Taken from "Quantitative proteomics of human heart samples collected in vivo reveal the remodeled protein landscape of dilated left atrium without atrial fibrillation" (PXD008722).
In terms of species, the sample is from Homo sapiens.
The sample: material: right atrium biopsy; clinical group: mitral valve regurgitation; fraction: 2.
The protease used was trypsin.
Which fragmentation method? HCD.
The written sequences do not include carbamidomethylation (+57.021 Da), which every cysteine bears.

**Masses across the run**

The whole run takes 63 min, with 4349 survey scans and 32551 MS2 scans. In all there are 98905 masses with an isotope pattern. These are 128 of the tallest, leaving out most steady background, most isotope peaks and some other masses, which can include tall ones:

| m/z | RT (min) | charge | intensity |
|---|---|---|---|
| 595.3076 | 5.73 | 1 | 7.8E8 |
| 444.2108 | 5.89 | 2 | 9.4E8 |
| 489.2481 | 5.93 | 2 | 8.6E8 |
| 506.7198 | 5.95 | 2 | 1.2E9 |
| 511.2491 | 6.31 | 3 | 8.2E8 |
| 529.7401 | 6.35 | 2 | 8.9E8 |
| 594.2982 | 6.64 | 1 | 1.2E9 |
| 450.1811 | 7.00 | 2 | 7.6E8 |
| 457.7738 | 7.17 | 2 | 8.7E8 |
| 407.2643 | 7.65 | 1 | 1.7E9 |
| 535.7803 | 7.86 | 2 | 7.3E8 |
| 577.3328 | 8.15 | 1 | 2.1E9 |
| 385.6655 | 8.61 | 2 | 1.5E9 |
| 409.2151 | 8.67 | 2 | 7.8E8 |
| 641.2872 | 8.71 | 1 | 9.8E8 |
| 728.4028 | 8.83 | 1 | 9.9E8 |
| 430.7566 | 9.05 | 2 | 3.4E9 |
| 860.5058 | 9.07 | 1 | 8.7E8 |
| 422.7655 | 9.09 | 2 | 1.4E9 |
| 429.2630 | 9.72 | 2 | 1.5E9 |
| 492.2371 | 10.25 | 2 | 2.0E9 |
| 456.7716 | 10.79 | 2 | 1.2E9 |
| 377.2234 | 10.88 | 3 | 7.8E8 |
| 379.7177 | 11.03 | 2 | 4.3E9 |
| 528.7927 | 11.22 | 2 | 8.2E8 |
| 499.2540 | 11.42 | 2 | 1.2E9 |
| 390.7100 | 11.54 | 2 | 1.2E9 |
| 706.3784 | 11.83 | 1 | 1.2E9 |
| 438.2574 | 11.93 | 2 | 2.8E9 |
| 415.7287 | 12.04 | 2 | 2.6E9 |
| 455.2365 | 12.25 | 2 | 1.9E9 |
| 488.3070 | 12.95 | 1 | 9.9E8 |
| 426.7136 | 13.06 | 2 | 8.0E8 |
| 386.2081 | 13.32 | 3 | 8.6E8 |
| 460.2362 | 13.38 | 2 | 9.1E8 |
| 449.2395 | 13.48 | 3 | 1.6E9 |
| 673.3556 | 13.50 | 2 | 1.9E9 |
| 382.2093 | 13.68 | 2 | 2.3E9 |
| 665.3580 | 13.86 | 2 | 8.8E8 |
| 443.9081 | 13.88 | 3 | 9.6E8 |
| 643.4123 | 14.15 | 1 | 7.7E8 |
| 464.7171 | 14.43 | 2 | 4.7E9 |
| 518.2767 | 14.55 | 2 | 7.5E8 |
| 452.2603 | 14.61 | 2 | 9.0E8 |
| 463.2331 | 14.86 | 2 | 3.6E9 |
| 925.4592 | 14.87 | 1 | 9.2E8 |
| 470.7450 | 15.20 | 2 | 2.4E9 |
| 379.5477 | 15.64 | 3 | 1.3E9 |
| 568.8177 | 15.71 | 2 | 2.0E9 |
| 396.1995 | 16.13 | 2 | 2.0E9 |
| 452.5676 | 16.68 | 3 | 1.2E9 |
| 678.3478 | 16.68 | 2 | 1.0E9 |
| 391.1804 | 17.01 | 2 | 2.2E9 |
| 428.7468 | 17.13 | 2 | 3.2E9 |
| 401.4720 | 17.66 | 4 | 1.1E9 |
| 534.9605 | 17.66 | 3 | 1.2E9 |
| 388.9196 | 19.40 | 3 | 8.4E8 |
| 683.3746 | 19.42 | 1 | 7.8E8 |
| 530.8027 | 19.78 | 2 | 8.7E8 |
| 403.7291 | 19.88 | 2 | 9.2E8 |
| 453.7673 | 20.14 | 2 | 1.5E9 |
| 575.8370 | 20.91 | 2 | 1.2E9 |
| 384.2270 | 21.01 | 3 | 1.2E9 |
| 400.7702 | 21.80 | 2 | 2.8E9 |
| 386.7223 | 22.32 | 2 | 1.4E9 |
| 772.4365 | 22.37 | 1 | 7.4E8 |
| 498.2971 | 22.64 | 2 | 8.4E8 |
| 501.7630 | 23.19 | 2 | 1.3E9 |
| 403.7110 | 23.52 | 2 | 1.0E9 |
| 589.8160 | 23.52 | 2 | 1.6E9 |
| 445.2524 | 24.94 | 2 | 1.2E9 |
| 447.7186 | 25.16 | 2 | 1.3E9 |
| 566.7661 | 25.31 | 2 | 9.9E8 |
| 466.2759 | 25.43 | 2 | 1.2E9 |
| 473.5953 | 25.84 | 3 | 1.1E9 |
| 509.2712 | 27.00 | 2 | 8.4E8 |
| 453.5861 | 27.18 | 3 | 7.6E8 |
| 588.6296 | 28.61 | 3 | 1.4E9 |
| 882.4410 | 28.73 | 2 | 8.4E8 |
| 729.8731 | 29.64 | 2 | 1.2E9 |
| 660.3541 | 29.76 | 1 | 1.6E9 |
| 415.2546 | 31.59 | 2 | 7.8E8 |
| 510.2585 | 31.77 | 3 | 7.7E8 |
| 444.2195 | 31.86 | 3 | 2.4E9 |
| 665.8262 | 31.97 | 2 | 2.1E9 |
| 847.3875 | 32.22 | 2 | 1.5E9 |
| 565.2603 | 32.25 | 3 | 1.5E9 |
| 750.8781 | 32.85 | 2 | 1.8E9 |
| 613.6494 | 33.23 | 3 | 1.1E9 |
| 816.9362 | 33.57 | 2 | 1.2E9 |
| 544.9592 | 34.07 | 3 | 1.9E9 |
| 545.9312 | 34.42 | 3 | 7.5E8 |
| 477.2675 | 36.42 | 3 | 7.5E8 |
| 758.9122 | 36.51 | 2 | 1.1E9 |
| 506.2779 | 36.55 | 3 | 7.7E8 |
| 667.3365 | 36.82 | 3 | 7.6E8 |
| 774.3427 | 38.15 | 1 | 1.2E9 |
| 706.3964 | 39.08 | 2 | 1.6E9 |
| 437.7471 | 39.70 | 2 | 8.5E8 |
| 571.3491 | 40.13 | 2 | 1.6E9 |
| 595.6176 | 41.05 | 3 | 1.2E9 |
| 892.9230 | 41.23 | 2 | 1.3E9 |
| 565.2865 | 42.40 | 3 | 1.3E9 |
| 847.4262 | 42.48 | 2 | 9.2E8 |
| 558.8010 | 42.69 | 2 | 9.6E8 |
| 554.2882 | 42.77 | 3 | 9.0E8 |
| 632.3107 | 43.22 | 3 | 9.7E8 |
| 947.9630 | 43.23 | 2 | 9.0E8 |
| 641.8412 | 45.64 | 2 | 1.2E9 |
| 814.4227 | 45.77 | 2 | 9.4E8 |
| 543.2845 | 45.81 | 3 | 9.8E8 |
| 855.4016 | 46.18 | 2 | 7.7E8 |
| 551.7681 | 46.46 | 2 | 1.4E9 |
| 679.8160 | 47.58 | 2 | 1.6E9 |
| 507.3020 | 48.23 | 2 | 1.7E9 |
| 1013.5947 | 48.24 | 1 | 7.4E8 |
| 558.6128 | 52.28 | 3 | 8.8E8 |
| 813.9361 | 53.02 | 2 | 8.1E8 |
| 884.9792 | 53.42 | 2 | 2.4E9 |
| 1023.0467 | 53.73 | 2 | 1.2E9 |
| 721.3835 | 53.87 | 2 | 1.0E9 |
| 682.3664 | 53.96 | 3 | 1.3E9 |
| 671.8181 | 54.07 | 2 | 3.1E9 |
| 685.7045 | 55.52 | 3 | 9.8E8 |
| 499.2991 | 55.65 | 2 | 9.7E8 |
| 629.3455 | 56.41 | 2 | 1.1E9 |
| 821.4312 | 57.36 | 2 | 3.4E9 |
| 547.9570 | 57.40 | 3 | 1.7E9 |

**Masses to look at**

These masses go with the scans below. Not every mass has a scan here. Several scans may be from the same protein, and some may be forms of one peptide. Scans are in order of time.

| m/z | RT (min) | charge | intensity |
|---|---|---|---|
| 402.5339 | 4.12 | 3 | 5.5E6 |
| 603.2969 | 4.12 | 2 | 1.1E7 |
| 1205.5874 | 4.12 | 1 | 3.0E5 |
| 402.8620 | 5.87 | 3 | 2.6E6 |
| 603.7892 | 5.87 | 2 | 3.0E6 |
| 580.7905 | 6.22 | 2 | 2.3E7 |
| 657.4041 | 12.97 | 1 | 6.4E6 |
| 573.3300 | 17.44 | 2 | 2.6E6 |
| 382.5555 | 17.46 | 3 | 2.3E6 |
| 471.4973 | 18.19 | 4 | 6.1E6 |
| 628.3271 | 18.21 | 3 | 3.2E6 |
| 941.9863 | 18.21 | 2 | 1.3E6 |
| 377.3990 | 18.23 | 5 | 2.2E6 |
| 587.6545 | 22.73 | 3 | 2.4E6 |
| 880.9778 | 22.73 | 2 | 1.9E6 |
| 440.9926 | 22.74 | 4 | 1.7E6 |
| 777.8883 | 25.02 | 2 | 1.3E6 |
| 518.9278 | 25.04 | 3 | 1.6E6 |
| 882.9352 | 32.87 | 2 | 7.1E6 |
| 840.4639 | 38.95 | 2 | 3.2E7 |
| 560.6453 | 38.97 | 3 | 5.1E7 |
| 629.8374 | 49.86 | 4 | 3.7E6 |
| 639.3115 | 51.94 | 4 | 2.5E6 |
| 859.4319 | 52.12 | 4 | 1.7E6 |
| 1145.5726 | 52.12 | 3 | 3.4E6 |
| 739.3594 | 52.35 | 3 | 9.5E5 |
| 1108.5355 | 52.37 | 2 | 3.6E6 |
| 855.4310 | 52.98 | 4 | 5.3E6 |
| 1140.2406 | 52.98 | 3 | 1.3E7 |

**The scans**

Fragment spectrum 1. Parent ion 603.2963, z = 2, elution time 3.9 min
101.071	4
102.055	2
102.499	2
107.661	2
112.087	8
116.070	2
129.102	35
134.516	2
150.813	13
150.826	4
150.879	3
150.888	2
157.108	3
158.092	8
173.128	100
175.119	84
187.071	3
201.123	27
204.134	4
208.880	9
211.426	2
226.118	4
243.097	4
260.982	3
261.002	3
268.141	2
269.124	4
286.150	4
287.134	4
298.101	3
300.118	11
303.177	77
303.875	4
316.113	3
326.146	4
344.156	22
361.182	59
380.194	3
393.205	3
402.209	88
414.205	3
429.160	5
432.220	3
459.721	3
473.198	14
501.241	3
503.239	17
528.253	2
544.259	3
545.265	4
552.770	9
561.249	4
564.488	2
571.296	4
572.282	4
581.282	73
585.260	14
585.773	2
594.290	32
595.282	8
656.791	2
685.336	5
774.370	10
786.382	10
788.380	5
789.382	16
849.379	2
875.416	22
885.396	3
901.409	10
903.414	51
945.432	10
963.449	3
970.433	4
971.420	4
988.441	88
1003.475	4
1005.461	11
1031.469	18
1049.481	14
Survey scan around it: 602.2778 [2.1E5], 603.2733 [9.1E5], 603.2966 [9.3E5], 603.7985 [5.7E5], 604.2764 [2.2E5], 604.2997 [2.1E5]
Ions assigned: 101.071 imm(Q), 102.055 imm(E), 112.087 imm(R-NH3), 157.108 y1-H2O, 158.092 y1-NH3, 173.128 a2, 175.119 y1, 201.123 b2, 286.150 y2-NH3, 303.177 y2, 393.205 y6-H2O^2, 402.209 y6^2, 414.205 y3-H2O, 432.220 y3, 459.721 y7^2, 501.241 internal TNRE, 503.239 y8^2, 528.253 internal NREQ, 544.259 y9-NH3^2, 552.770 y9^2, 571.296 y4-NH3, 594.290 precursor-H2O^2, 685.336 y5-NH3, 774.370 b7, 786.382 y6-NH3, 875.416 a8, 885.396 b8-H2O, 901.409 y7-NH3, 903.414 b8, 988.441 y8-NH3, 1003.475 a9, 1005.461 y8, 1031.469 b9
Suggested sequence: TVSDTNREQR [0.99]
From: Titin (TTN, Q8WZ42)

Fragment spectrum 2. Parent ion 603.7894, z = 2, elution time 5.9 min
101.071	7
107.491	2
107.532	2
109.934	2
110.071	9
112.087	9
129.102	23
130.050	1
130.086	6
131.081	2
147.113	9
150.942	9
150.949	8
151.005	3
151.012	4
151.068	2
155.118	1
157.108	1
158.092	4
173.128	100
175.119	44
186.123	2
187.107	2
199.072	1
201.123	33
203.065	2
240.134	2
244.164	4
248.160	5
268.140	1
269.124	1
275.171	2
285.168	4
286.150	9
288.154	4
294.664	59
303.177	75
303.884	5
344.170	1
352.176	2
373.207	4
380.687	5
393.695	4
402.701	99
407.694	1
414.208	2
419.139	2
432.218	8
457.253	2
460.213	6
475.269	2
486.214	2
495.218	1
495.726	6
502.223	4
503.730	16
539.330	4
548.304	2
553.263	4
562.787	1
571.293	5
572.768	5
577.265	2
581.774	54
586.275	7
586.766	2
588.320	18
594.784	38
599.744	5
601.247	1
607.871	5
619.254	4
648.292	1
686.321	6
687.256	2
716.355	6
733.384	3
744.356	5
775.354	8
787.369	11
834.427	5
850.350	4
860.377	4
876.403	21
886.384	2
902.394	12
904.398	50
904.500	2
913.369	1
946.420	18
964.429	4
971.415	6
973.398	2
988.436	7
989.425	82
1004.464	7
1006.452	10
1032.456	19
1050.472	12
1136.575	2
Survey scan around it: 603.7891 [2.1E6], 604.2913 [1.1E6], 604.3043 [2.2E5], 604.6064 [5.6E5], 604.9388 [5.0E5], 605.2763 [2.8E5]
Against scan 1, the neutral mass is about 0.99 Da heavier. The peaks in common include scan 1's b2, y1, y2 and y3. Shifted by that mass, divided by the ion's charge: that scan's b7 to 775.354, b8 to 904.398, b9 to 1032.456, y6^2 to 402.701, y7^2 to 460.213.
Ions assigned: 101.071 imm(Q), 112.087 imm(R-NH3), 157.108 y1-H2O, 158.092 y1-NH3, 173.128 a2, 175.119 y1, 187.107 internal VS, 201.123 b2, 203.065 internal SD, 285.168 y2-H2O, 286.150 y2-NH3, 288.154 b3, 303.177 y2, 352.176 y5^2, 393.695 y6-H2O^2, 402.701 y6^2, 414.208 y3-H2O, 419.139 internal SDTN[Deamidated], 432.218 y3, 460.213 y7^2, 486.214 b5-H2O, 495.218 y8-NH3^2, 502.223 internal TN[Deamidated]RE, 503.730 y8^2, 553.263 y9^2, 571.293 y4-NH3, 588.320 y4, 594.784 precursor-H2O^2, 601.247 b6-H2O, 619.254 b6, 686.321 y5-NH3, 775.354 b7, 787.369 y6-NH3, 876.403 a8, 886.384 b8-H2O, 902.394 y7-NH3, 904.398 b8, 988.436 y8-H2O, 989.425 y8-NH3, 1004.464 a9, 1006.452 y8, 1032.456 b9
Suggested sequence: TVSDTN[Deamidated]REQR [0.99]
From: Titin (TTN, Q8WZ42)

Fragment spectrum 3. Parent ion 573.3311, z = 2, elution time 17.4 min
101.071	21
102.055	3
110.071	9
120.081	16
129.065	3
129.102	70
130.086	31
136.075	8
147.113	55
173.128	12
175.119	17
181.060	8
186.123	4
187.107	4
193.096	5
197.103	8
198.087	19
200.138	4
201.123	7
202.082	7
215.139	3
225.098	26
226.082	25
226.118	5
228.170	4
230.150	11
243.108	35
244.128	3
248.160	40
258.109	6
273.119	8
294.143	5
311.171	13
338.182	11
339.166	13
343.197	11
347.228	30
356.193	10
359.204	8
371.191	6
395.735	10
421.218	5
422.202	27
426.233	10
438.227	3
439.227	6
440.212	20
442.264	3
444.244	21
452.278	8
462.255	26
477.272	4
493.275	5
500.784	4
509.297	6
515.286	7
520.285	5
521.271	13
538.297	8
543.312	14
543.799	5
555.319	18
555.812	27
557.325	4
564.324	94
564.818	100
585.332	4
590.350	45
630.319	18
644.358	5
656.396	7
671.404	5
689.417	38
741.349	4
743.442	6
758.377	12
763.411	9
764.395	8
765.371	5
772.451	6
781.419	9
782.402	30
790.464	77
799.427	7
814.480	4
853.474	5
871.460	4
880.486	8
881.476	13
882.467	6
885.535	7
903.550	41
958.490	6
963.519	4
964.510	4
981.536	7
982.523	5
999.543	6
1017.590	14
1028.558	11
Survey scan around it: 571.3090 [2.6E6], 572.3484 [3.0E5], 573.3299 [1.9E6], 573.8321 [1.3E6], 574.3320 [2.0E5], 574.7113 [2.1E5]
Ions assigned: 101.071 a1, 129.102 y1-H2O, 130.086 y1-NH3, 147.113 y1, 173.128 internal TV-CO, 201.123 internal TV, 215.139 internal LT, 225.098 b2-H2O, 226.082 b2-NH3, 228.170 internal VK, 230.150 y2-H2O, 243.108 b2, 244.128 internal KD, 248.160 y2, 338.182 b3-H2O, 339.166 b3-NH3, 343.197 internal VKD, 347.228 y3, 356.193 b3, 395.735 y7^2, 439.227 b4-H2O, 440.212 b4-NH3, 442.264 internal VKDV, 444.244 y4-H2O, 452.278 y8^2, 462.255 y4, 500.784 y9-NH3^2, 509.297 y9^2, 538.297 b5-H2O, 564.324 precursor-H2O^2, 564.818 precursor-NH3^2, 590.350 y5, 671.404 y6-H2O, 689.417 y6, 772.451 y7-H2O, 781.419 b7-H2O, 782.402 b7-NH3, 790.464 y7, 799.427 b7, 880.486 b8-H2O, 881.476 b8-NH3, 885.535 y8-H2O, 903.550 y8, 981.536 b9-H2O, 982.523 b9-NH3, 999.543 b9, 1017.590 y9
Suggested sequence: QNLTVKDVTK [0.99]
From: Titin (TTN, Q8WZ42)

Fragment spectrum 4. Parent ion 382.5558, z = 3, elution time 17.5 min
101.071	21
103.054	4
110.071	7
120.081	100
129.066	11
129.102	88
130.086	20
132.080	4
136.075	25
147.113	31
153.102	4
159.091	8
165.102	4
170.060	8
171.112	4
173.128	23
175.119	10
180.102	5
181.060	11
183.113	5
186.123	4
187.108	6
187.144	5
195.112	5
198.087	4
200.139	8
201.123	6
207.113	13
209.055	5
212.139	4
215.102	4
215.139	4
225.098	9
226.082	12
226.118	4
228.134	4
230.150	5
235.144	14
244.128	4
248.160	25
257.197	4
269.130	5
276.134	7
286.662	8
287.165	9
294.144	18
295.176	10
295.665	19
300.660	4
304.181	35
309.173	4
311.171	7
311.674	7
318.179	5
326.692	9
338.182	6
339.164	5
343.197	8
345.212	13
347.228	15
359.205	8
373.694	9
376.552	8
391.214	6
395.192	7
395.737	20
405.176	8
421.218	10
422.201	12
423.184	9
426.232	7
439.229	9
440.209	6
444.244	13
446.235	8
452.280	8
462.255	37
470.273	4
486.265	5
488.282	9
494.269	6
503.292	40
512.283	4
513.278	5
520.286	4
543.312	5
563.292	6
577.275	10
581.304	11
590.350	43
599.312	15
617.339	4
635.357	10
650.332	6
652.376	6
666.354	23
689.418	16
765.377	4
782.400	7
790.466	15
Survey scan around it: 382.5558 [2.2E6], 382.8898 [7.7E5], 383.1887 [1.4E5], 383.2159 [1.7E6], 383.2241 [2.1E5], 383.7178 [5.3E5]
The same neutral mass as scan 3, in a different charge state and at about the same time. The peaks in common include scan 3's y2, y3, y4, y5, y6, y7, y7^2 and y8^2.
Ions assigned: 101.071 a1, 129.102 y1-H2O, 130.086 y1-NH3, 147.113 y1, 225.098 b2-H2O, 226.082 b2-NH3, 230.150 y2-H2O, 248.160 y2, 287.165 y5-NH3^2, 338.182 b3-H2O, 339.164 b3-NH3, 343.197 internal VKD, 345.212 y6^2, 347.228 y3, 376.552 precursor-H2O^3, 391.214 b7-H2O^2, 395.737 y7^2, 439.229 b4-H2O, 440.209 b4-NH3, 444.244 y4-H2O, 452.280 y8^2, 462.255 y4, 590.350 y5, 689.418 y6, 782.400 b7-NH3, 790.466 y7
Suggested sequence: QNLTVKDVTK [0.99]
From: Titin (TTN, Q8WZ42)

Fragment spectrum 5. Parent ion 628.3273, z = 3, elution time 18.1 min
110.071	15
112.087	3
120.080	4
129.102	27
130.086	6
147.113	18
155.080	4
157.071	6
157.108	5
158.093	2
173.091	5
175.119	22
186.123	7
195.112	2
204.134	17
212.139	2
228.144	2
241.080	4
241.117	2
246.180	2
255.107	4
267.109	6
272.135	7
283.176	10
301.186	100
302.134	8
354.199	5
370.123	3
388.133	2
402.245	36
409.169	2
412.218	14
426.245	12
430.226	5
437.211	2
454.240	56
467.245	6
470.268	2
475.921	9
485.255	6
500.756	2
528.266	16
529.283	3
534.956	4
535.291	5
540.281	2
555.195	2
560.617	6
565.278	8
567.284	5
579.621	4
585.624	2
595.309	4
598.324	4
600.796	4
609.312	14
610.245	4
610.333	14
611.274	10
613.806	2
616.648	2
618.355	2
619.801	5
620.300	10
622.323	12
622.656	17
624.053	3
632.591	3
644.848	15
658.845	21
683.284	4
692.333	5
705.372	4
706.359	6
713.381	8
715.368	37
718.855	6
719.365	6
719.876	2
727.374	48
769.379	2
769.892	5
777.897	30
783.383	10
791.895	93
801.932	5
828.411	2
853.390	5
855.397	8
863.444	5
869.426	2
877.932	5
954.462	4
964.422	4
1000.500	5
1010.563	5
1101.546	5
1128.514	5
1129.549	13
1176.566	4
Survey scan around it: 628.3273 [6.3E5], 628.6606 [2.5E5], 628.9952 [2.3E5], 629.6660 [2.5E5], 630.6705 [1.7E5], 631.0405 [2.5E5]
Ions assigned: 110.071 imm(H), 112.087 imm(R-NH3), 120.080 imm(F), 129.102 y1-H2O, 130.086 y1-NH3, 147.113 y1, 155.080 internal PG, 186.123 y2-H2O, 204.134 y2, 228.144 b2, 267.109 internal HE, 283.176 y3-H2O, 301.186 y3, 354.199 b6^2, 412.218 y4-H2O, 426.245 a4, 430.226 y4, 437.211 b4-NH3, 454.240 b4, 467.245 b8^2, 567.284 y5, 600.796 b10-NH3^2, 609.312 b10^2, 622.323 precursor-H2O^3, 622.656 precursor-NH3^3, 658.845 b11^2, 706.359 y12-H2O^2, 715.368 y12^2, 718.855 b12-NH3^2, 727.374 b12^2, 783.383 b13-NH3^2, 791.895 b13^2, 828.411 y14^2, 1176.566 y10
Suggested sequence: RAPEPRPEFHVHEPGK [0.99]
From: Titin (TTN, Q8WZ42)

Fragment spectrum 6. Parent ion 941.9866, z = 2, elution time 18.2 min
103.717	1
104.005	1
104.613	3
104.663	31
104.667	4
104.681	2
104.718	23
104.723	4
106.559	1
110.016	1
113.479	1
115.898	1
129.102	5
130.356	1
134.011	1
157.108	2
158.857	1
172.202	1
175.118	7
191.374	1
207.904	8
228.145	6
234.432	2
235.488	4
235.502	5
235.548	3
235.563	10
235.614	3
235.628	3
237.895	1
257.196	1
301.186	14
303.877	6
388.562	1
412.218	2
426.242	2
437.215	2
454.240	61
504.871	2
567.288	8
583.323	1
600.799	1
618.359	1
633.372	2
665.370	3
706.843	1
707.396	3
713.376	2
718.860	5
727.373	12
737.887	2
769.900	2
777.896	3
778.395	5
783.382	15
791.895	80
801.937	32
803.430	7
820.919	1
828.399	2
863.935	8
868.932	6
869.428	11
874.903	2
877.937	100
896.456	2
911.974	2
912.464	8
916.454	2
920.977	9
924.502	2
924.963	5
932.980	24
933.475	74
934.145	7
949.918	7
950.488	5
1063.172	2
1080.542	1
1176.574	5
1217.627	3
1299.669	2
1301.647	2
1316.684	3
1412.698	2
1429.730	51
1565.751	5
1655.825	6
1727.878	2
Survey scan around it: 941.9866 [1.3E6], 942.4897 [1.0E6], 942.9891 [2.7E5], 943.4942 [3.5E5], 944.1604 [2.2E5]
Same neutral mass as scan 5, at another charge and at about the same time. Recurring here: that scan's b2, b4, b12^2, b13^2, y3, y5 and y10.
Ions assigned: 129.102 y1-H2O, 228.145 b2, 301.186 y3, 412.218 y4-H2O, 426.242 a4, 437.215 b4-NH3, 454.240 b4, 567.288 y5, 600.799 b10-NH3^2, 707.396 b6, 718.860 b12-NH3^2, 727.373 b12^2, 783.382 b13-NH3^2, 791.895 b13^2, 863.935 y15^2, 868.932 b15^2, 869.428 b15^2 iso1, 916.454 b8-NH3, 932.980 precursor-H2O^2, 950.488 y8, 1176.574 y10, 1316.684 b11, 1412.698 y12-NH3, 1429.730 y12, 1565.751 b13-NH3, 1655.825 y14
Suggested sequence: RAPEPRPEFHVHEPGK [0.99]
From: Titin (TTN, Q8WZ42)

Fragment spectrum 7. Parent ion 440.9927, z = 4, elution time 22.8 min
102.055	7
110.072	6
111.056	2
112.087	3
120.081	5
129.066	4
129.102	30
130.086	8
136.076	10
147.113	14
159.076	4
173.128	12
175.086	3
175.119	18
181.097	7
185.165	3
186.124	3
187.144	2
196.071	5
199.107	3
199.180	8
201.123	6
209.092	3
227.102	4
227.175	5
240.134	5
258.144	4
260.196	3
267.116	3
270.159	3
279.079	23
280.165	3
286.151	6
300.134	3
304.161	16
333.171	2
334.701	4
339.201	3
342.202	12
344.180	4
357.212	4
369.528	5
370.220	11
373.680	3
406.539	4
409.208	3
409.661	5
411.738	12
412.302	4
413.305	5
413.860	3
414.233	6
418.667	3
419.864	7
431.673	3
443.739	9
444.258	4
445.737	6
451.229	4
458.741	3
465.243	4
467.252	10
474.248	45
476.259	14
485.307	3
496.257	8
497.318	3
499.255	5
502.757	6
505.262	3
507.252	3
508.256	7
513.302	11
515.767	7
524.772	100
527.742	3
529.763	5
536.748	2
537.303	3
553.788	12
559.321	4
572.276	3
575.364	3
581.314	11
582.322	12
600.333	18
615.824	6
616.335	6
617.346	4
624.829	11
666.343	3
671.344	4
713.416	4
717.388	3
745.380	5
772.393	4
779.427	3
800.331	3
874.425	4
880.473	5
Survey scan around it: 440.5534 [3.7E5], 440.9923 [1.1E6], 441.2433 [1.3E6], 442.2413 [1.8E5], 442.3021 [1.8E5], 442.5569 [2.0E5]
Ions assigned: 102.055 imm(E), 112.087 imm(R-NH3), 159.076 internal TG, 173.128 internal SI-CO, 175.119 y1, 199.107 b4-NH3^2, 201.123 internal SI, 240.134 b2-H2O, 258.144 b2, 286.151 y2-H2O, 304.161 y2, 339.201 b3-H2O, 357.212 b3, 414.233 b4, 445.737 y7^2, 465.243 y8-H2O^2, 474.248 y8^2, 485.307 a5, 513.302 b5, 515.767 y9-H2O^2, 524.772 y9^2, 572.276 y4-NH3, 581.314 y10^2, 582.322 b6-H2O, 600.333 b6, 615.824 y11-H2O^2, 624.829 y11^2, 671.344 y5-NH3, 713.416 b7, 772.393 y6-NH3
Suggested sequence: KEVGVSITGTTVREER [0.99]
From: Titin (TTN, Q8WZ42)

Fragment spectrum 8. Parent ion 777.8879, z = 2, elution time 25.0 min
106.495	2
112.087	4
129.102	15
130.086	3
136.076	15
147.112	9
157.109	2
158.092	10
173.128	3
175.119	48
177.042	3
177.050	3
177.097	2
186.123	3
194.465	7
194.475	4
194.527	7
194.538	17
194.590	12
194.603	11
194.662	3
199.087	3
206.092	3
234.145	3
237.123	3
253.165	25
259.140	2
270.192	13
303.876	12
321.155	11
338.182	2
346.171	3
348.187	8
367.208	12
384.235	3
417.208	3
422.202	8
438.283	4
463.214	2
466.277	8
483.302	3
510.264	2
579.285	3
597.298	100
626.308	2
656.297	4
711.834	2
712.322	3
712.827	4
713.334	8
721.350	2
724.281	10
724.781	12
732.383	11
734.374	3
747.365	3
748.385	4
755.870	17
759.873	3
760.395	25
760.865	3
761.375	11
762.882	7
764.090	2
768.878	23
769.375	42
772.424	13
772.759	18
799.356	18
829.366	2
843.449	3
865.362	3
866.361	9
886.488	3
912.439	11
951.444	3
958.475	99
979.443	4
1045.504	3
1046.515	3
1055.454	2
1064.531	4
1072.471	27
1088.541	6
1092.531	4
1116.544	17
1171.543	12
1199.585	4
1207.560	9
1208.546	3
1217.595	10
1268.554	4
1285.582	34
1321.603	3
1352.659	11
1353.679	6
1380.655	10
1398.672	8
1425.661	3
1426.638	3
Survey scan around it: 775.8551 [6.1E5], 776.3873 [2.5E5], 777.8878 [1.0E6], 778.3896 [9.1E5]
Ions assigned: 112.087 imm(R-NH3), 136.076 imm(Y), 157.109 y1-H2O, 158.092 y1-NH3, 175.119 y1, 253.165 b2-NH3, 270.192 b2, 321.155 y2-NH3, 338.182 y2, 367.208 b3-NH3, 384.235 b3, 422.202 y3-NH3, 466.277 b4-NH3, 483.302 b4, 510.264 y4, 579.285 y5-H2O, 597.298 y5, 626.308 b5-NH3, 712.322 y6, 712.827 y12-NH3^2, 721.350 y12^2, 768.878 precursor-H2O^2, 769.375 precursor-NH3^2, 799.356 y7, 843.449 b7, 912.439 y8, 958.475 b8, 1045.504 b9, 1046.515 b9 iso1, 1055.454 y9-NH3, 1072.471 y9, 1116.544 b10, 1171.543 y10, 1199.585 b11-H2O, 1217.595 b11, 1268.554 y11-NH3, 1285.582 y11, 1352.659 a12, 1380.655 b12
Suggested sequence: IRNVCLSDSATYR [0.99]
From: a variant or close relative of Titin (TTN, Q8WZ42)

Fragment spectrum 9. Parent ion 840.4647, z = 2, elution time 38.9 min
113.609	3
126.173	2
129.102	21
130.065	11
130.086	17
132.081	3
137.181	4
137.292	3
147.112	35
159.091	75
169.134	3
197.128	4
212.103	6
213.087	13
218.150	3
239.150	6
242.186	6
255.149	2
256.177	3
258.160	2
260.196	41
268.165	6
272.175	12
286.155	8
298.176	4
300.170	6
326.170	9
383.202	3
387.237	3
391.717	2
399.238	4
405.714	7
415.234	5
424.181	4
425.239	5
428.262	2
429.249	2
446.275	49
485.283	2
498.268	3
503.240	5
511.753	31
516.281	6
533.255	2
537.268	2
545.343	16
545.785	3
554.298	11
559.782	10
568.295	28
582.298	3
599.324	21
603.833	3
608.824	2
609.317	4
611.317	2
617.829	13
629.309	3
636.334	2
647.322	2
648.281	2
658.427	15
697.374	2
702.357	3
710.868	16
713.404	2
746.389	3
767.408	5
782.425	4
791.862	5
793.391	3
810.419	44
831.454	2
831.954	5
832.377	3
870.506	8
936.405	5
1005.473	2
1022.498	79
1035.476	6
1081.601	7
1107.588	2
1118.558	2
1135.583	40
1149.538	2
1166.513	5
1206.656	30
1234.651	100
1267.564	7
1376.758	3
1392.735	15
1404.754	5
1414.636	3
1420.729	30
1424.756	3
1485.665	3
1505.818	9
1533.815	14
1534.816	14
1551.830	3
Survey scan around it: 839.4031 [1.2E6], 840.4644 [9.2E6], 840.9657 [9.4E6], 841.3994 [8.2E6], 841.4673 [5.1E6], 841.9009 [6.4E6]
Ions assigned: 129.102 y1-H2O, 130.086 y1-NH3, 147.112 y1, 159.091 imm(W), 212.103 internal NP, 213.087 internal PD, 239.150 b2-NH3, 242.186 y2-H2O, 256.177 b2, 258.160 internal VW-CO, 260.196 y2, 272.175 internal WL-CO, 286.155 internal VW, 300.170 internal WL, 326.170 internal PDI, 399.238 internal IVW, 405.714 b8^2, 424.181 internal PNPD, 425.239 internal PDIV, 428.262 b4, 429.249 y3-NH3, 446.275 y3, 485.283 b5, 503.240 b10-NH3^2, 511.753 b10^2, 537.268 internal PNPDI, 545.343 y4, 559.782 b11-NH3^2, 568.295 b11^2, 582.298 b6-NH3, 599.324 b6, 608.824 b12-H2O^2, 609.317 b12-NH3^2, 611.317 internal PDIVW, 617.829 b12^2, 636.334 internal PNPDIV, 658.427 y5, 702.357 b13-NH3^2, 710.868 b13^2, 767.408 b14^2, 782.425 a8, 793.391 b8-NH3, 810.419 b8, 831.454 precursor-H2O^2, 831.954 precursor-NH3^2, 870.506 y7, 1005.473 b10-NH3, 1022.498 b10, 1081.601 y9, 1107.588 a11, 1118.558 b11-NH3, 1135.583 b11, 1206.656 a12, 1234.651 b12, 1392.735 a13, 1420.729 b13, 1424.756 y13, 1505.818 a14, 1533.815 b14, 1534.816 b14 iso1
Suggested sequence: VRATGNPNPDIVWLK [0.99]
From: Titin (TTN, Q8WZ42)

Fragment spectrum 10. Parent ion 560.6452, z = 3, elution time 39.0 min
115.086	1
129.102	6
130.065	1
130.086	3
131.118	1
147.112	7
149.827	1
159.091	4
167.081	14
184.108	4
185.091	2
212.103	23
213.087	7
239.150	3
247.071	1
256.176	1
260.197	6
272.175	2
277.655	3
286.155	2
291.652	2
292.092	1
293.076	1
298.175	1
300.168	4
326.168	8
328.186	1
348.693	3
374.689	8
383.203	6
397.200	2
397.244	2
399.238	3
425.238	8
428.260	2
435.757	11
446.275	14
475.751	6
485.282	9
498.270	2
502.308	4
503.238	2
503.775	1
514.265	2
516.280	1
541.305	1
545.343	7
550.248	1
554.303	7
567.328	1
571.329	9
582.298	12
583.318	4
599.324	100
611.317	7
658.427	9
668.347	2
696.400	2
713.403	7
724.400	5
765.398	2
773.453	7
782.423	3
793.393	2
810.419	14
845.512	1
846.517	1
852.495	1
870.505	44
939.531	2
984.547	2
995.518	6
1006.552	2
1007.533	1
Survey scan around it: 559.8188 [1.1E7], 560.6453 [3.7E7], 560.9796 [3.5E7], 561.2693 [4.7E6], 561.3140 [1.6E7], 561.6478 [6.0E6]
Same neutral mass as scan 9, in a different charge state and at about the same time. The peaks in common include that scan's b6, b8, y1, y2, y3, y4, y5 and y7.
Ions assigned: 129.102 y1-H2O, 130.086 y1-NH3, 147.112 y1, 159.091 imm(W), 184.108 internal NP-CO, 185.091 internal PD-CO, 212.103 internal NP, 213.087 internal PD, 239.150 b2-NH3, 256.176 b2, 260.197 y2, 286.155 internal VW, 291.652 b6-NH3^2, 300.168 b6^2, 326.168 internal PDI, 328.186 internal DIV, 348.693 b7^2, 397.200 b8-NH3^2, 399.238 internal IVW, 425.238 internal PDIV, 428.260 b4, 435.757 y7^2, 446.275 y3, 485.282 b5, 503.238 b10-NH3^2, 514.265 internal DIVW, 541.305 y9^2, 545.343 y4, 571.329 a6, 582.298 b6-NH3, 599.324 b6, 611.317 internal PDIVW, 658.427 y5, 724.400 internal PDIVWL, 773.453 y6, 782.423 y14-NH3^2, 793.393 b8-NH3, 810.419 b8, 852.495 y7-H2O, 870.505 y7, 984.547 y8
Suggested sequence: VRATGNPNPDIVWLK [0.99]
From: Titin (TTN, Q8WZ42)

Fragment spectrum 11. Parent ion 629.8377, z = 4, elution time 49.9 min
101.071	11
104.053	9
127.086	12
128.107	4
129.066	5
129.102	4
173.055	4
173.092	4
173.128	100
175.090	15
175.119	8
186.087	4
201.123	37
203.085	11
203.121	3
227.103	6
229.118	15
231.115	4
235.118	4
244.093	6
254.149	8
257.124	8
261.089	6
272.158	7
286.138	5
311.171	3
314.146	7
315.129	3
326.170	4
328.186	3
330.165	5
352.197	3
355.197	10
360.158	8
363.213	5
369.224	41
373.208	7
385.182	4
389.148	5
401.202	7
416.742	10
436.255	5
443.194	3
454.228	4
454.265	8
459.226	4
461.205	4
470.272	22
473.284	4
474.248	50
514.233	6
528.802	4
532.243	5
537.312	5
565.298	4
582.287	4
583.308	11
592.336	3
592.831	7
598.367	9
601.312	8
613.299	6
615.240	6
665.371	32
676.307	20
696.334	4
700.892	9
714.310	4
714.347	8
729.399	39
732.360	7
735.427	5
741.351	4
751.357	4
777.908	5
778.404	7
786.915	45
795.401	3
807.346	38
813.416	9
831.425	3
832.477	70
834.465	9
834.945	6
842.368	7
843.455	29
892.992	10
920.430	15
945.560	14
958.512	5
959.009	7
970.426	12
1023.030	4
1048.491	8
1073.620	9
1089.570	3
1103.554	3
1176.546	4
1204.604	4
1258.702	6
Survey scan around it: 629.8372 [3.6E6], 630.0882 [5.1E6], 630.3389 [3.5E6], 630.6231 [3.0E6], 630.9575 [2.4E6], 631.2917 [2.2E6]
Ions assigned: 101.071 imm(Q), 104.053 imm(M), 129.066 internal GA, 173.055 internal DG, 173.092 internal AT, 173.128 a2, 175.119 y1, 186.087 internal GQ, 201.123 b2, 203.121 internal MV-CO, 229.118 internal VE, 231.115 internal MV, 235.118 internal PH, 244.093 internal DGA, 254.149 b3-H2O, 257.124 internal QQ, 261.089 internal EM, 272.158 b3, 286.138 internal IDG, 314.146 internal GQQ, 315.129 internal DGAA, 328.186 internal VID, 330.165 internal TVE, 352.197 y3-NH3, 355.197 b4-H2O, 360.158 internal VEM, 363.213 internal PHK, 369.224 y3, 373.208 b4, 385.182 internal AGQQ, 401.202 internal ATVE, 416.742 y7^2, 454.265 b5-H2O, 459.226 internal VEMV, 461.205 internal TVEM, 470.272 y4, 473.284 y8^2, 528.802 y9-NH3^2, 537.312 y9^2, 583.308 b6-H2O, 592.336 y10-H2O^2, 592.831 y10-NH3^2, 598.367 y5, 601.312 b6, 665.371 y12^2, 700.892 y13^2, 714.347 b7-H2O, 729.399 y14^2, 732.360 b7, 735.427 y6, 777.908 y15-H2O^2, 778.404 y15-NH3^2, 786.915 y15^2, 813.416 b8-H2O, 831.425 b8, 832.477 y7, 834.945 y16-NH3^2, 843.455 y16^2, 892.992 y17^2, 945.560 y8, 958.512 y18^2, 959.009 y18^2 iso1, 1023.030 y19^2, 1073.620 y9, 1258.702 y11
Suggested sequence: SIATVEMVIDGAAGQQLPHKTPPR [0.99]
From: Titin (TTN, Q8WZ42)
Another precursor seems to contribute: AMADPEVQQIMSDPAMR, 3+, precursor 630.62. Ions: 203.085 b2, 389.148 b4, 474.248 y4, 615.240 b6, 676.307 y6, 714.310 b7, 807.346 y7, 842.368 b8, 920.430 y8, 970.426 b9, 1048.491 y9, 1176.546 y10

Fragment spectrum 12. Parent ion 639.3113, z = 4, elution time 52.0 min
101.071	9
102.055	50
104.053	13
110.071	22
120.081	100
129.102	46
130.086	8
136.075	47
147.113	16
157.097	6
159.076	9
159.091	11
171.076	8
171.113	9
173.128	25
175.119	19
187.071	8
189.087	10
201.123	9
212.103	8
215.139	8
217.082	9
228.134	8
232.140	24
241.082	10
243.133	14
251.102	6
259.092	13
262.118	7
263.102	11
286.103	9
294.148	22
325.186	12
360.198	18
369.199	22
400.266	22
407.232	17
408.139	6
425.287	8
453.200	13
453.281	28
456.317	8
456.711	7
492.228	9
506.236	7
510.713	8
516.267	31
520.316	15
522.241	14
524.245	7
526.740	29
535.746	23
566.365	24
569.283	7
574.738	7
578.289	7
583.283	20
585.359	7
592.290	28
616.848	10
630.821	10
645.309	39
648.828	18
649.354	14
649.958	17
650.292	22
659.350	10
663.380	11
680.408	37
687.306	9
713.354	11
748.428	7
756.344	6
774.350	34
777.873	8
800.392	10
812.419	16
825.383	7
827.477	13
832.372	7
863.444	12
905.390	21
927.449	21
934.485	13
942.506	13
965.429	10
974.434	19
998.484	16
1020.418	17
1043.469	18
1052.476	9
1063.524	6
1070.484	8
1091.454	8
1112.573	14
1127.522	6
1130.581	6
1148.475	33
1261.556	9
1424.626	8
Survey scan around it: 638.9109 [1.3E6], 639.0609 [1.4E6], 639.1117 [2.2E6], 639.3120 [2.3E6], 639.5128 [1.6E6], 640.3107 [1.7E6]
Ions assigned: 102.055 imm(E), 104.053 imm(M), 110.071 imm(H), 129.102 y1-H2O, 130.086 y1-NH3, 136.075 imm(Y), 147.113 y1, 294.148 y2, 325.186 y5^2, 407.232 y3, 408.139 internal DYE, 456.317 y4-CH4SO, 456.711 b9^2, 492.228 b10^2, 520.316 y4, 526.740 b11-H2O^2, 535.746 b11^2, 583.283 b12-H2O^2, 585.359 y5-CH4SO, 592.290 b12^2, 648.828 b13^2, 649.354 y5, 650.292 b6-NH3, 713.354 b14^2, 748.428 y6-CH4SO, 777.873 b15^2, 812.419 y6, 825.383 b8, 863.444 y7-CH4SO, 927.449 y7, 934.485 y8-CH4SO, 998.484 y8, 1052.476 b11-H2O, 1063.524 y9-CH4SO, 1070.484 b11, 1127.522 y9
Suggested sequence: NKHGETSASASLLEEADYELLM[Oxidation]K via the M+2 peak [0.99]
From: Titin (TTN, Q8WZ42)

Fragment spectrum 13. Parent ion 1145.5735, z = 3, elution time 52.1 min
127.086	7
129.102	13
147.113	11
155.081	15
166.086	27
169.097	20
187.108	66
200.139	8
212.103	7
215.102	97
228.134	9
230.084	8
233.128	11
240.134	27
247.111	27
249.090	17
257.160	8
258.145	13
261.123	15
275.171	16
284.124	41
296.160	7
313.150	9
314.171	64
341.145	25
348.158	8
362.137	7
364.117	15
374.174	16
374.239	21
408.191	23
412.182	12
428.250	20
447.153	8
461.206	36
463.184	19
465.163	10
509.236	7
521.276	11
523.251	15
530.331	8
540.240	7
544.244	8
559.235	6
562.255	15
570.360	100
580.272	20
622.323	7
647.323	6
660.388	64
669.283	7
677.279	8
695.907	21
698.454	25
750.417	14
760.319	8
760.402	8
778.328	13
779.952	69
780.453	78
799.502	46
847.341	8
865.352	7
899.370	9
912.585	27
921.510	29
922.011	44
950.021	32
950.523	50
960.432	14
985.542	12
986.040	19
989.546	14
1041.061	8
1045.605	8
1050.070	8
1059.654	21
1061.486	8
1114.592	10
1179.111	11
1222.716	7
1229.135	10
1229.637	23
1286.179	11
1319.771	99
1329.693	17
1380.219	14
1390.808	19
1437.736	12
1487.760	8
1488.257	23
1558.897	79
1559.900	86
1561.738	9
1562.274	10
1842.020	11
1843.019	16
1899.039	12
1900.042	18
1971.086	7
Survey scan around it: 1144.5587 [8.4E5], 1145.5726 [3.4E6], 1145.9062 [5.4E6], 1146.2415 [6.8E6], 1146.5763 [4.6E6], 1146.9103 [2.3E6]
Ions assigned: 127.086 internal GP-CO, 129.102 y1-H2O, 147.113 y1, 155.081 internal GP, 169.097 internal PA, 187.108 a2, 200.139 internal VQ-CO, 212.103 internal GPG, 215.102 b2, 228.134 internal VQ, 233.128 internal PY-CO, 240.134 internal PAA, 247.111 internal VM[Oxidation], 249.090 internal M[Oxidation]T, 257.160 y2-H2O, 258.145 y2-NH3, 261.123 internal PY, 275.171 y2, 284.124 internal PGE, 296.160 b3-H2O, 314.171 b3, 341.145 internal GPGE, 348.158 internal VM[Oxidation]T, 364.117 internal M[Oxidation]TD, 374.239 y3, 408.191 internal PYF, 461.206 b4, 463.184 internal VM[Oxidation]TD, 465.163 internal M[Oxidation]TDT, 521.276 internal PYFI, 523.251 internal PGEPAA, 530.331 y9^2, 544.244 b5-H2O, 562.255 b5, 570.360 y5, 622.323 internal PYFIT, 660.388 y11^2, 677.279 b6, 695.907 y12^2, 698.454 y6, 750.417 internal PYFITK, 760.319 b7-H2O, 778.328 b7, 779.952 y14^2, 780.453 y14^2 iso1, 799.502 y7, 865.352 b8, 912.585 y8, 921.510 y17^2, 922.011 y17^2 iso1, 950.021 y18^2, 950.523 y18^2 iso1, 960.432 b9-H2O, 985.542 y19^2, 986.040 y19^2 iso1, 1041.061 y20-NH3^2, 1059.654 y9, 1061.486 b10-H2O, 1222.716 y10, 1229.135 y23^2, 1229.637 y23^2 iso1, 1319.771 y11, 1390.808 y12, 1487.760 y28^2, 1488.257 y28^2 iso1, 1558.897 y14, 1559.900 y14 iso1, 1842.020 y17, 1843.019 y17 iso1, 1899.039 y18, 1900.042 y18 iso1
Suggested sequence: DVVM[Oxidation]TDTSLTEEQAGPGEPAAPYFITKPVVQK [0.99]
From: Titin (TTN, Q8WZ42)

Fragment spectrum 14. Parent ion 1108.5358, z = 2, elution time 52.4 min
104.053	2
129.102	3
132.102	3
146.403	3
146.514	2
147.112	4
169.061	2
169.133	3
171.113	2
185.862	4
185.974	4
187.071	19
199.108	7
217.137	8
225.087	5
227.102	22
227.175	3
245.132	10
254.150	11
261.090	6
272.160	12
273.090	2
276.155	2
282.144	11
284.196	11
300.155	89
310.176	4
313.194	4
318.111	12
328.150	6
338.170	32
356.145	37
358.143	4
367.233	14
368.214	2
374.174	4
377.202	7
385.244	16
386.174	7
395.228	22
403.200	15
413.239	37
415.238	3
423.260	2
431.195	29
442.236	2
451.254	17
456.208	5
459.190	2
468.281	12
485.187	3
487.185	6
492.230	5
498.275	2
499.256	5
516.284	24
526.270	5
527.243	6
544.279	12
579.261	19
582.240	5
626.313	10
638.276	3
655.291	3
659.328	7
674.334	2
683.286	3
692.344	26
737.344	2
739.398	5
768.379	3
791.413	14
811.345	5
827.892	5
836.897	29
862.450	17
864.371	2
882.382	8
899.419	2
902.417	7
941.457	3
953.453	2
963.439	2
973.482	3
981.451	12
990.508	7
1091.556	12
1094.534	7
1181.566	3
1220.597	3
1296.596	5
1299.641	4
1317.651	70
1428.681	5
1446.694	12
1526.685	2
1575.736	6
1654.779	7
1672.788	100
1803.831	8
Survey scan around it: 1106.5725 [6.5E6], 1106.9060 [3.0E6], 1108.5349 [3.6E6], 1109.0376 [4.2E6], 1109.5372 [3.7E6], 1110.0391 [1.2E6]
Ions assigned: 104.053 imm(M), 129.102 y1-H2O, 147.112 y1, 169.061 b2-H2O, 171.113 internal GI, 187.071 b2, 199.108 internal PE-CO, 217.137 internal LM-CO, 227.102 internal PE, 227.175 internal IL, 245.132 internal LM, 272.160 a3, 276.155 y2, 282.144 b3-H2O, 284.196 internal GIL, 300.155 b3, 328.150 internal PET, 356.145 internal PEE, 358.143 internal MPE, 377.202 y3, 385.244 a4, 395.228 b4-H2O, 413.239 b4, 415.238 internal GILM, 456.208 internal PETQ, 485.187 internal EEPE, 487.185 internal MPEE, 492.230 y4, 516.284 a5, 526.270 b5-H2O, 527.243 internal PETQA, 544.279 b5, 579.261 y5, 582.240 internal PEEPE, 626.313 internal PETQAV, 659.328 y12^2, 674.334 y6-H2O, 683.286 internal PEEPET, 692.344 y6, 791.413 y7, 827.892 y15-H2O^2, 836.897 y15^2, 862.450 y8, 899.419 b8, 902.417 y16^2, 973.482 y9-NH3, 990.508 y9, 1091.556 y10, 1220.597 y11, 1299.641 y12-H2O, 1317.651 y12, 1428.681 y13-H2O, 1446.694 y13, 1575.736 y14, 1654.779 y15-H2O, 1672.788 y15, 1803.831 y16
Suggested sequence: EGILMPEEPETQAVLSDTEK [0.99]
From: Titin (TTN, Q8WZ42)

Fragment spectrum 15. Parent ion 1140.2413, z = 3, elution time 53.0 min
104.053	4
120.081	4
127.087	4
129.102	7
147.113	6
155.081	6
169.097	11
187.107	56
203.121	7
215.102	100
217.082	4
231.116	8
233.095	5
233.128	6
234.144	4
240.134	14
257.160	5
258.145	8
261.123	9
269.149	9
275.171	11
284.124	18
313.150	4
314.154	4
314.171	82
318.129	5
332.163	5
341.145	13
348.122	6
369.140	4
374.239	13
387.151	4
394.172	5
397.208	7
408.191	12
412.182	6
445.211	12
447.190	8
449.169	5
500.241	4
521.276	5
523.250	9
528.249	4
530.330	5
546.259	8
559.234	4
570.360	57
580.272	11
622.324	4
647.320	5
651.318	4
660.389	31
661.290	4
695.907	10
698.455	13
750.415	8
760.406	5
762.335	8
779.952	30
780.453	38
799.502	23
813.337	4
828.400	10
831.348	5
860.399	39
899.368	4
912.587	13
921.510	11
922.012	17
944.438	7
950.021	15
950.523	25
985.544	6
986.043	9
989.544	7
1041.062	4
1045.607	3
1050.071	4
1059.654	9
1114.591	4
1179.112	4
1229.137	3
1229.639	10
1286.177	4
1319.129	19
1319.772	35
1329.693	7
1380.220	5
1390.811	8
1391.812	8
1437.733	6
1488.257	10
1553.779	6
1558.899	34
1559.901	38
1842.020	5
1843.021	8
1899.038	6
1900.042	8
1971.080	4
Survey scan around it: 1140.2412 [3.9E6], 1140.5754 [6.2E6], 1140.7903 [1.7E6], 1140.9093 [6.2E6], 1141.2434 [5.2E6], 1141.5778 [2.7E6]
Relative to scan 13, this peptide measures about 16.00 Da lighter. Recurring here: that scan's y14, y14^2, y17, y17^2, y18, y18^2, y19^2 and y23^2. Shifted by that mass: that scan's b4 to 445.211, b5 to 546.259, b6 to 661.290, b7 to 762.335.
Ions assigned: 104.053 imm(M), 120.081 imm(F), 127.087 internal GP-CO, 129.102 y1-H2O, 147.113 y1, 155.081 internal GP, 169.097 internal PA, 187.107 a2, 203.121 internal VM-CO, 215.102 b2, 217.082 internal TD, 231.116 internal VM, 233.095 internal MT, 233.128 internal PY-CO, 240.134 internal PAA, 257.160 y2-H2O, 258.145 y2-NH3, 261.123 internal PY, 275.171 y2, 284.124 internal PGE, 314.154 internal VMT-H2O, 314.171 b3, 318.129 internal TDT, 332.163 internal VMT, 341.145 internal GPGE, 348.122 internal MTD, 369.140 internal EEQ-H2O, 374.239 y3, 387.151 internal EEQ, 408.191 internal PYF, 445.211 b4, 447.190 internal VMTD, 449.169 internal MTDT, 521.276 internal PYFI, 523.250 internal PGEPAA, 528.249 b5-H2O, 530.330 y9^2, 546.259 b5, 570.360 y5, 622.324 internal PYFIT, 647.320 internal PAAPYF, 660.389 y11^2, 661.290 b6, 695.907 y12^2, 698.455 y6, 750.415 internal PYFITK, 762.335 b7, 779.952 y14^2, 780.453 y14^2 iso1, 799.502 y7, 831.348 b8-H2O, 912.587 y8, 921.510 y17^2, 922.012 y17^2 iso1, 944.438 b9-H2O, 950.021 y18^2, 950.523 y18^2 iso1, 985.544 y19^2, 986.043 y19^2 iso1, 1041.062 y20-NH3^2, 1059.654 y9, 1229.137 y23^2, 1229.639 y23^2 iso1, 1319.772 y11, 1390.811 y12, 1391.812 y12 iso1, 1558.899 y14, 1559.901 y14 iso1, 1842.020 y17, 1843.021 y17 iso1, 1899.038 y18, 1900.042 y18 iso1
Suggested sequence: DVVMTDTSLTEEQAGPGEPAAPYFITKPVVQK [0.99]
From: Titin (TTN, Q8WZ42)

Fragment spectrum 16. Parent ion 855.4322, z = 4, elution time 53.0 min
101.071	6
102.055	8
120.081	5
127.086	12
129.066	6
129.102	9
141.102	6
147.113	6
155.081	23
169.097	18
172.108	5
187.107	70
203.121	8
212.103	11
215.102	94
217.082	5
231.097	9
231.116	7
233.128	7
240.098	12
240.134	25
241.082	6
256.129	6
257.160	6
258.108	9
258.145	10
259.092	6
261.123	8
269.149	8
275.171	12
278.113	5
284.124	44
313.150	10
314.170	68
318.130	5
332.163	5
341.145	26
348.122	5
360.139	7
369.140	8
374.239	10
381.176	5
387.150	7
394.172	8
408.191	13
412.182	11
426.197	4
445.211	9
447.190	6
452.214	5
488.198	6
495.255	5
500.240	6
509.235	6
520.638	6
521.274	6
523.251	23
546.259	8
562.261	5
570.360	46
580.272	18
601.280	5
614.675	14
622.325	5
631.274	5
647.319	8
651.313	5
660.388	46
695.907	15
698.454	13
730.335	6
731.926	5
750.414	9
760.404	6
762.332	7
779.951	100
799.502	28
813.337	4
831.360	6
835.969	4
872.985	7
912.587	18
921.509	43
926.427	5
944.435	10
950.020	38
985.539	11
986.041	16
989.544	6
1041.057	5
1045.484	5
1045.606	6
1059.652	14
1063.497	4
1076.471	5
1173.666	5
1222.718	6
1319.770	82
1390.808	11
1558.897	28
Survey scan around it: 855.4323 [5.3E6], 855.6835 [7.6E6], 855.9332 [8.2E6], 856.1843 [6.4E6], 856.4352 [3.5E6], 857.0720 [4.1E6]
Same neutral mass as scan 15, in a different charge state and at about the same time. Shared peaks include scan 15's y11^2, y12, y12^2, y14, y14^2, y17^2, y18^2 and y19^2.
Ions assigned: 101.071 imm(Q), 102.055 imm(E), 120.081 imm(F), 127.086 internal GP-CO, 129.066 internal AG, 129.102 y1-H2O, 141.102 internal PA-CO, 147.113 y1, 155.081 internal GP, 169.097 internal PA, 187.107 a2, 203.121 internal VM-CO, 212.103 internal GPG, 215.102 b2, 217.082 internal TD, 231.097 internal TE, 231.116 internal VM, 233.128 internal PY-CO, 240.098 internal EQ-H2O, 240.134 internal PAA, 241.082 internal EE-H2O, 257.160 y2-H2O, 258.108 internal EQ, 258.145 y2-NH3, 259.092 internal EE, 261.123 internal PY, 275.171 y2, 284.124 internal PGE, 314.170 b3, 318.130 internal TDT, 332.163 internal VMT, 341.145 internal GPGE, 348.122 internal MTD, 360.139 internal TEE, 369.140 internal EEQ-H2O, 374.239 y3, 381.176 internal PGEP, 387.150 internal EEQ, 408.191 internal PYF, 445.211 b4, 447.190 internal VMTD, 452.214 internal PGEPA, 488.198 internal TEEQ, 521.274 internal PYFI, 523.251 internal PGEPAA, 546.259 b5, 570.360 y5, 614.675 y17^3, 622.325 internal PYFIT, 647.319 internal PAAPYF, 660.388 y11^2, 695.907 y12^2, 698.454 y6, 750.414 internal PYFITK, 762.332 b7, 779.951 y14^2, 799.502 y7, 831.360 b8-H2O, 872.985 y16^2, 912.587 y8, 921.509 y17^2, 944.435 b9-H2O, 950.020 y18^2, 985.539 y19^2, 986.041 y19^2 iso1, 1041.057 y20-NH3^2, 1045.484 b10-H2O, 1059.652 y9, 1063.497 b10, 1222.718 y10, 1319.770 y11, 1390.808 y12, 1558.897 y14
Suggested sequence: DVVMTDTSLTEEQAGPGEPAAPYFITKPVVQK [0.99]
From: Titin (TTN, Q8WZ42)

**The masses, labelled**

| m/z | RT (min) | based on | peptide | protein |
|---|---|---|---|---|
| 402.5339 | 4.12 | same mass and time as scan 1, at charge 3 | TVSDTNREQR | TTN |
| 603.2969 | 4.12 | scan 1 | TVSDTNREQR | TTN |
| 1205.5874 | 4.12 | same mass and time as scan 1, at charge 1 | TVSDTNREQR | TTN |
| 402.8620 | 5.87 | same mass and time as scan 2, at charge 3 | TVSDTN[Deamidated]REQR | TTN |
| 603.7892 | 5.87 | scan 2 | TVSDTN[Deamidated]REQR | TTN |
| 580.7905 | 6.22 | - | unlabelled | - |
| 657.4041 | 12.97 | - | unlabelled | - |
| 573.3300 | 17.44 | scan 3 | QNLTVKDVTK | TTN |
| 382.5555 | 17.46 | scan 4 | QNLTVKDVTK | TTN |
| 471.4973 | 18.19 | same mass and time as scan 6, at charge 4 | RAPEPRPEFHVHEPGK | TTN |
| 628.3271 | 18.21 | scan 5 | RAPEPRPEFHVHEPGK | TTN |
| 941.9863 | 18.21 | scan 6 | RAPEPRPEFHVHEPGK | TTN |
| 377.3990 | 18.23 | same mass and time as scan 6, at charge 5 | RAPEPRPEFHVHEPGK | TTN |
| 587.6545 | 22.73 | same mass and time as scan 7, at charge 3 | KEVGVSITGTTVREER | TTN |
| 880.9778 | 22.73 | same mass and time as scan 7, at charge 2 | KEVGVSITGTTVREER | TTN |
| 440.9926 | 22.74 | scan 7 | KEVGVSITGTTVREER | TTN |
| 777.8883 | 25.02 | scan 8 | IRNVCLSDSATYR | a variant or close relative of TTN |
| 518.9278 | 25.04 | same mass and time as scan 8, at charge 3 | IRNVCLSDSATYR | a variant or close relative of TTN |
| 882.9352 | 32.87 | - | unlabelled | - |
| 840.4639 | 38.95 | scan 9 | VRATGNPNPDIVWLK | TTN |
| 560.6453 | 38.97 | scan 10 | VRATGNPNPDIVWLK | TTN |
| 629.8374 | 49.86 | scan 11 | SIATVEMVIDGAAGQQLPHKTPPR | TTN |
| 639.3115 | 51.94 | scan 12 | NKHGETSASASLLEEADYELLM[Oxidation]K via the M+2 peak | TTN |
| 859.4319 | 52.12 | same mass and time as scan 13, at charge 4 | DVVM[Oxidation]TDTSLTEEQAGPGEPAAPYFITKPVVQK | TTN |
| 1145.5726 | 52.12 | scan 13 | DVVM[Oxidation]TDTSLTEEQAGPGEPAAPYFITKPVVQK | TTN |
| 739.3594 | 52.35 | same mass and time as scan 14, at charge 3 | EGILMPEEPETQAVLSDTEK | TTN |
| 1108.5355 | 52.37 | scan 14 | EGILMPEEPETQAVLSDTEK | TTN |
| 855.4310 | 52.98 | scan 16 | DVVMTDTSLTEEQAGPGEPAAPYFITKPVVQK | TTN |
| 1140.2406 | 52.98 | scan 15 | DVVMTDTSLTEEQAGPGEPAAPYFITKPVVQK | TTN |

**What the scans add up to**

- Scans 1, 2, 3, 4, 5, 6, 7, 8, 9, 10, 11, 12, 13, 14, 15 and 16: 10 peptides of Titin (TTN, Q8WZ42) or of its close relatives.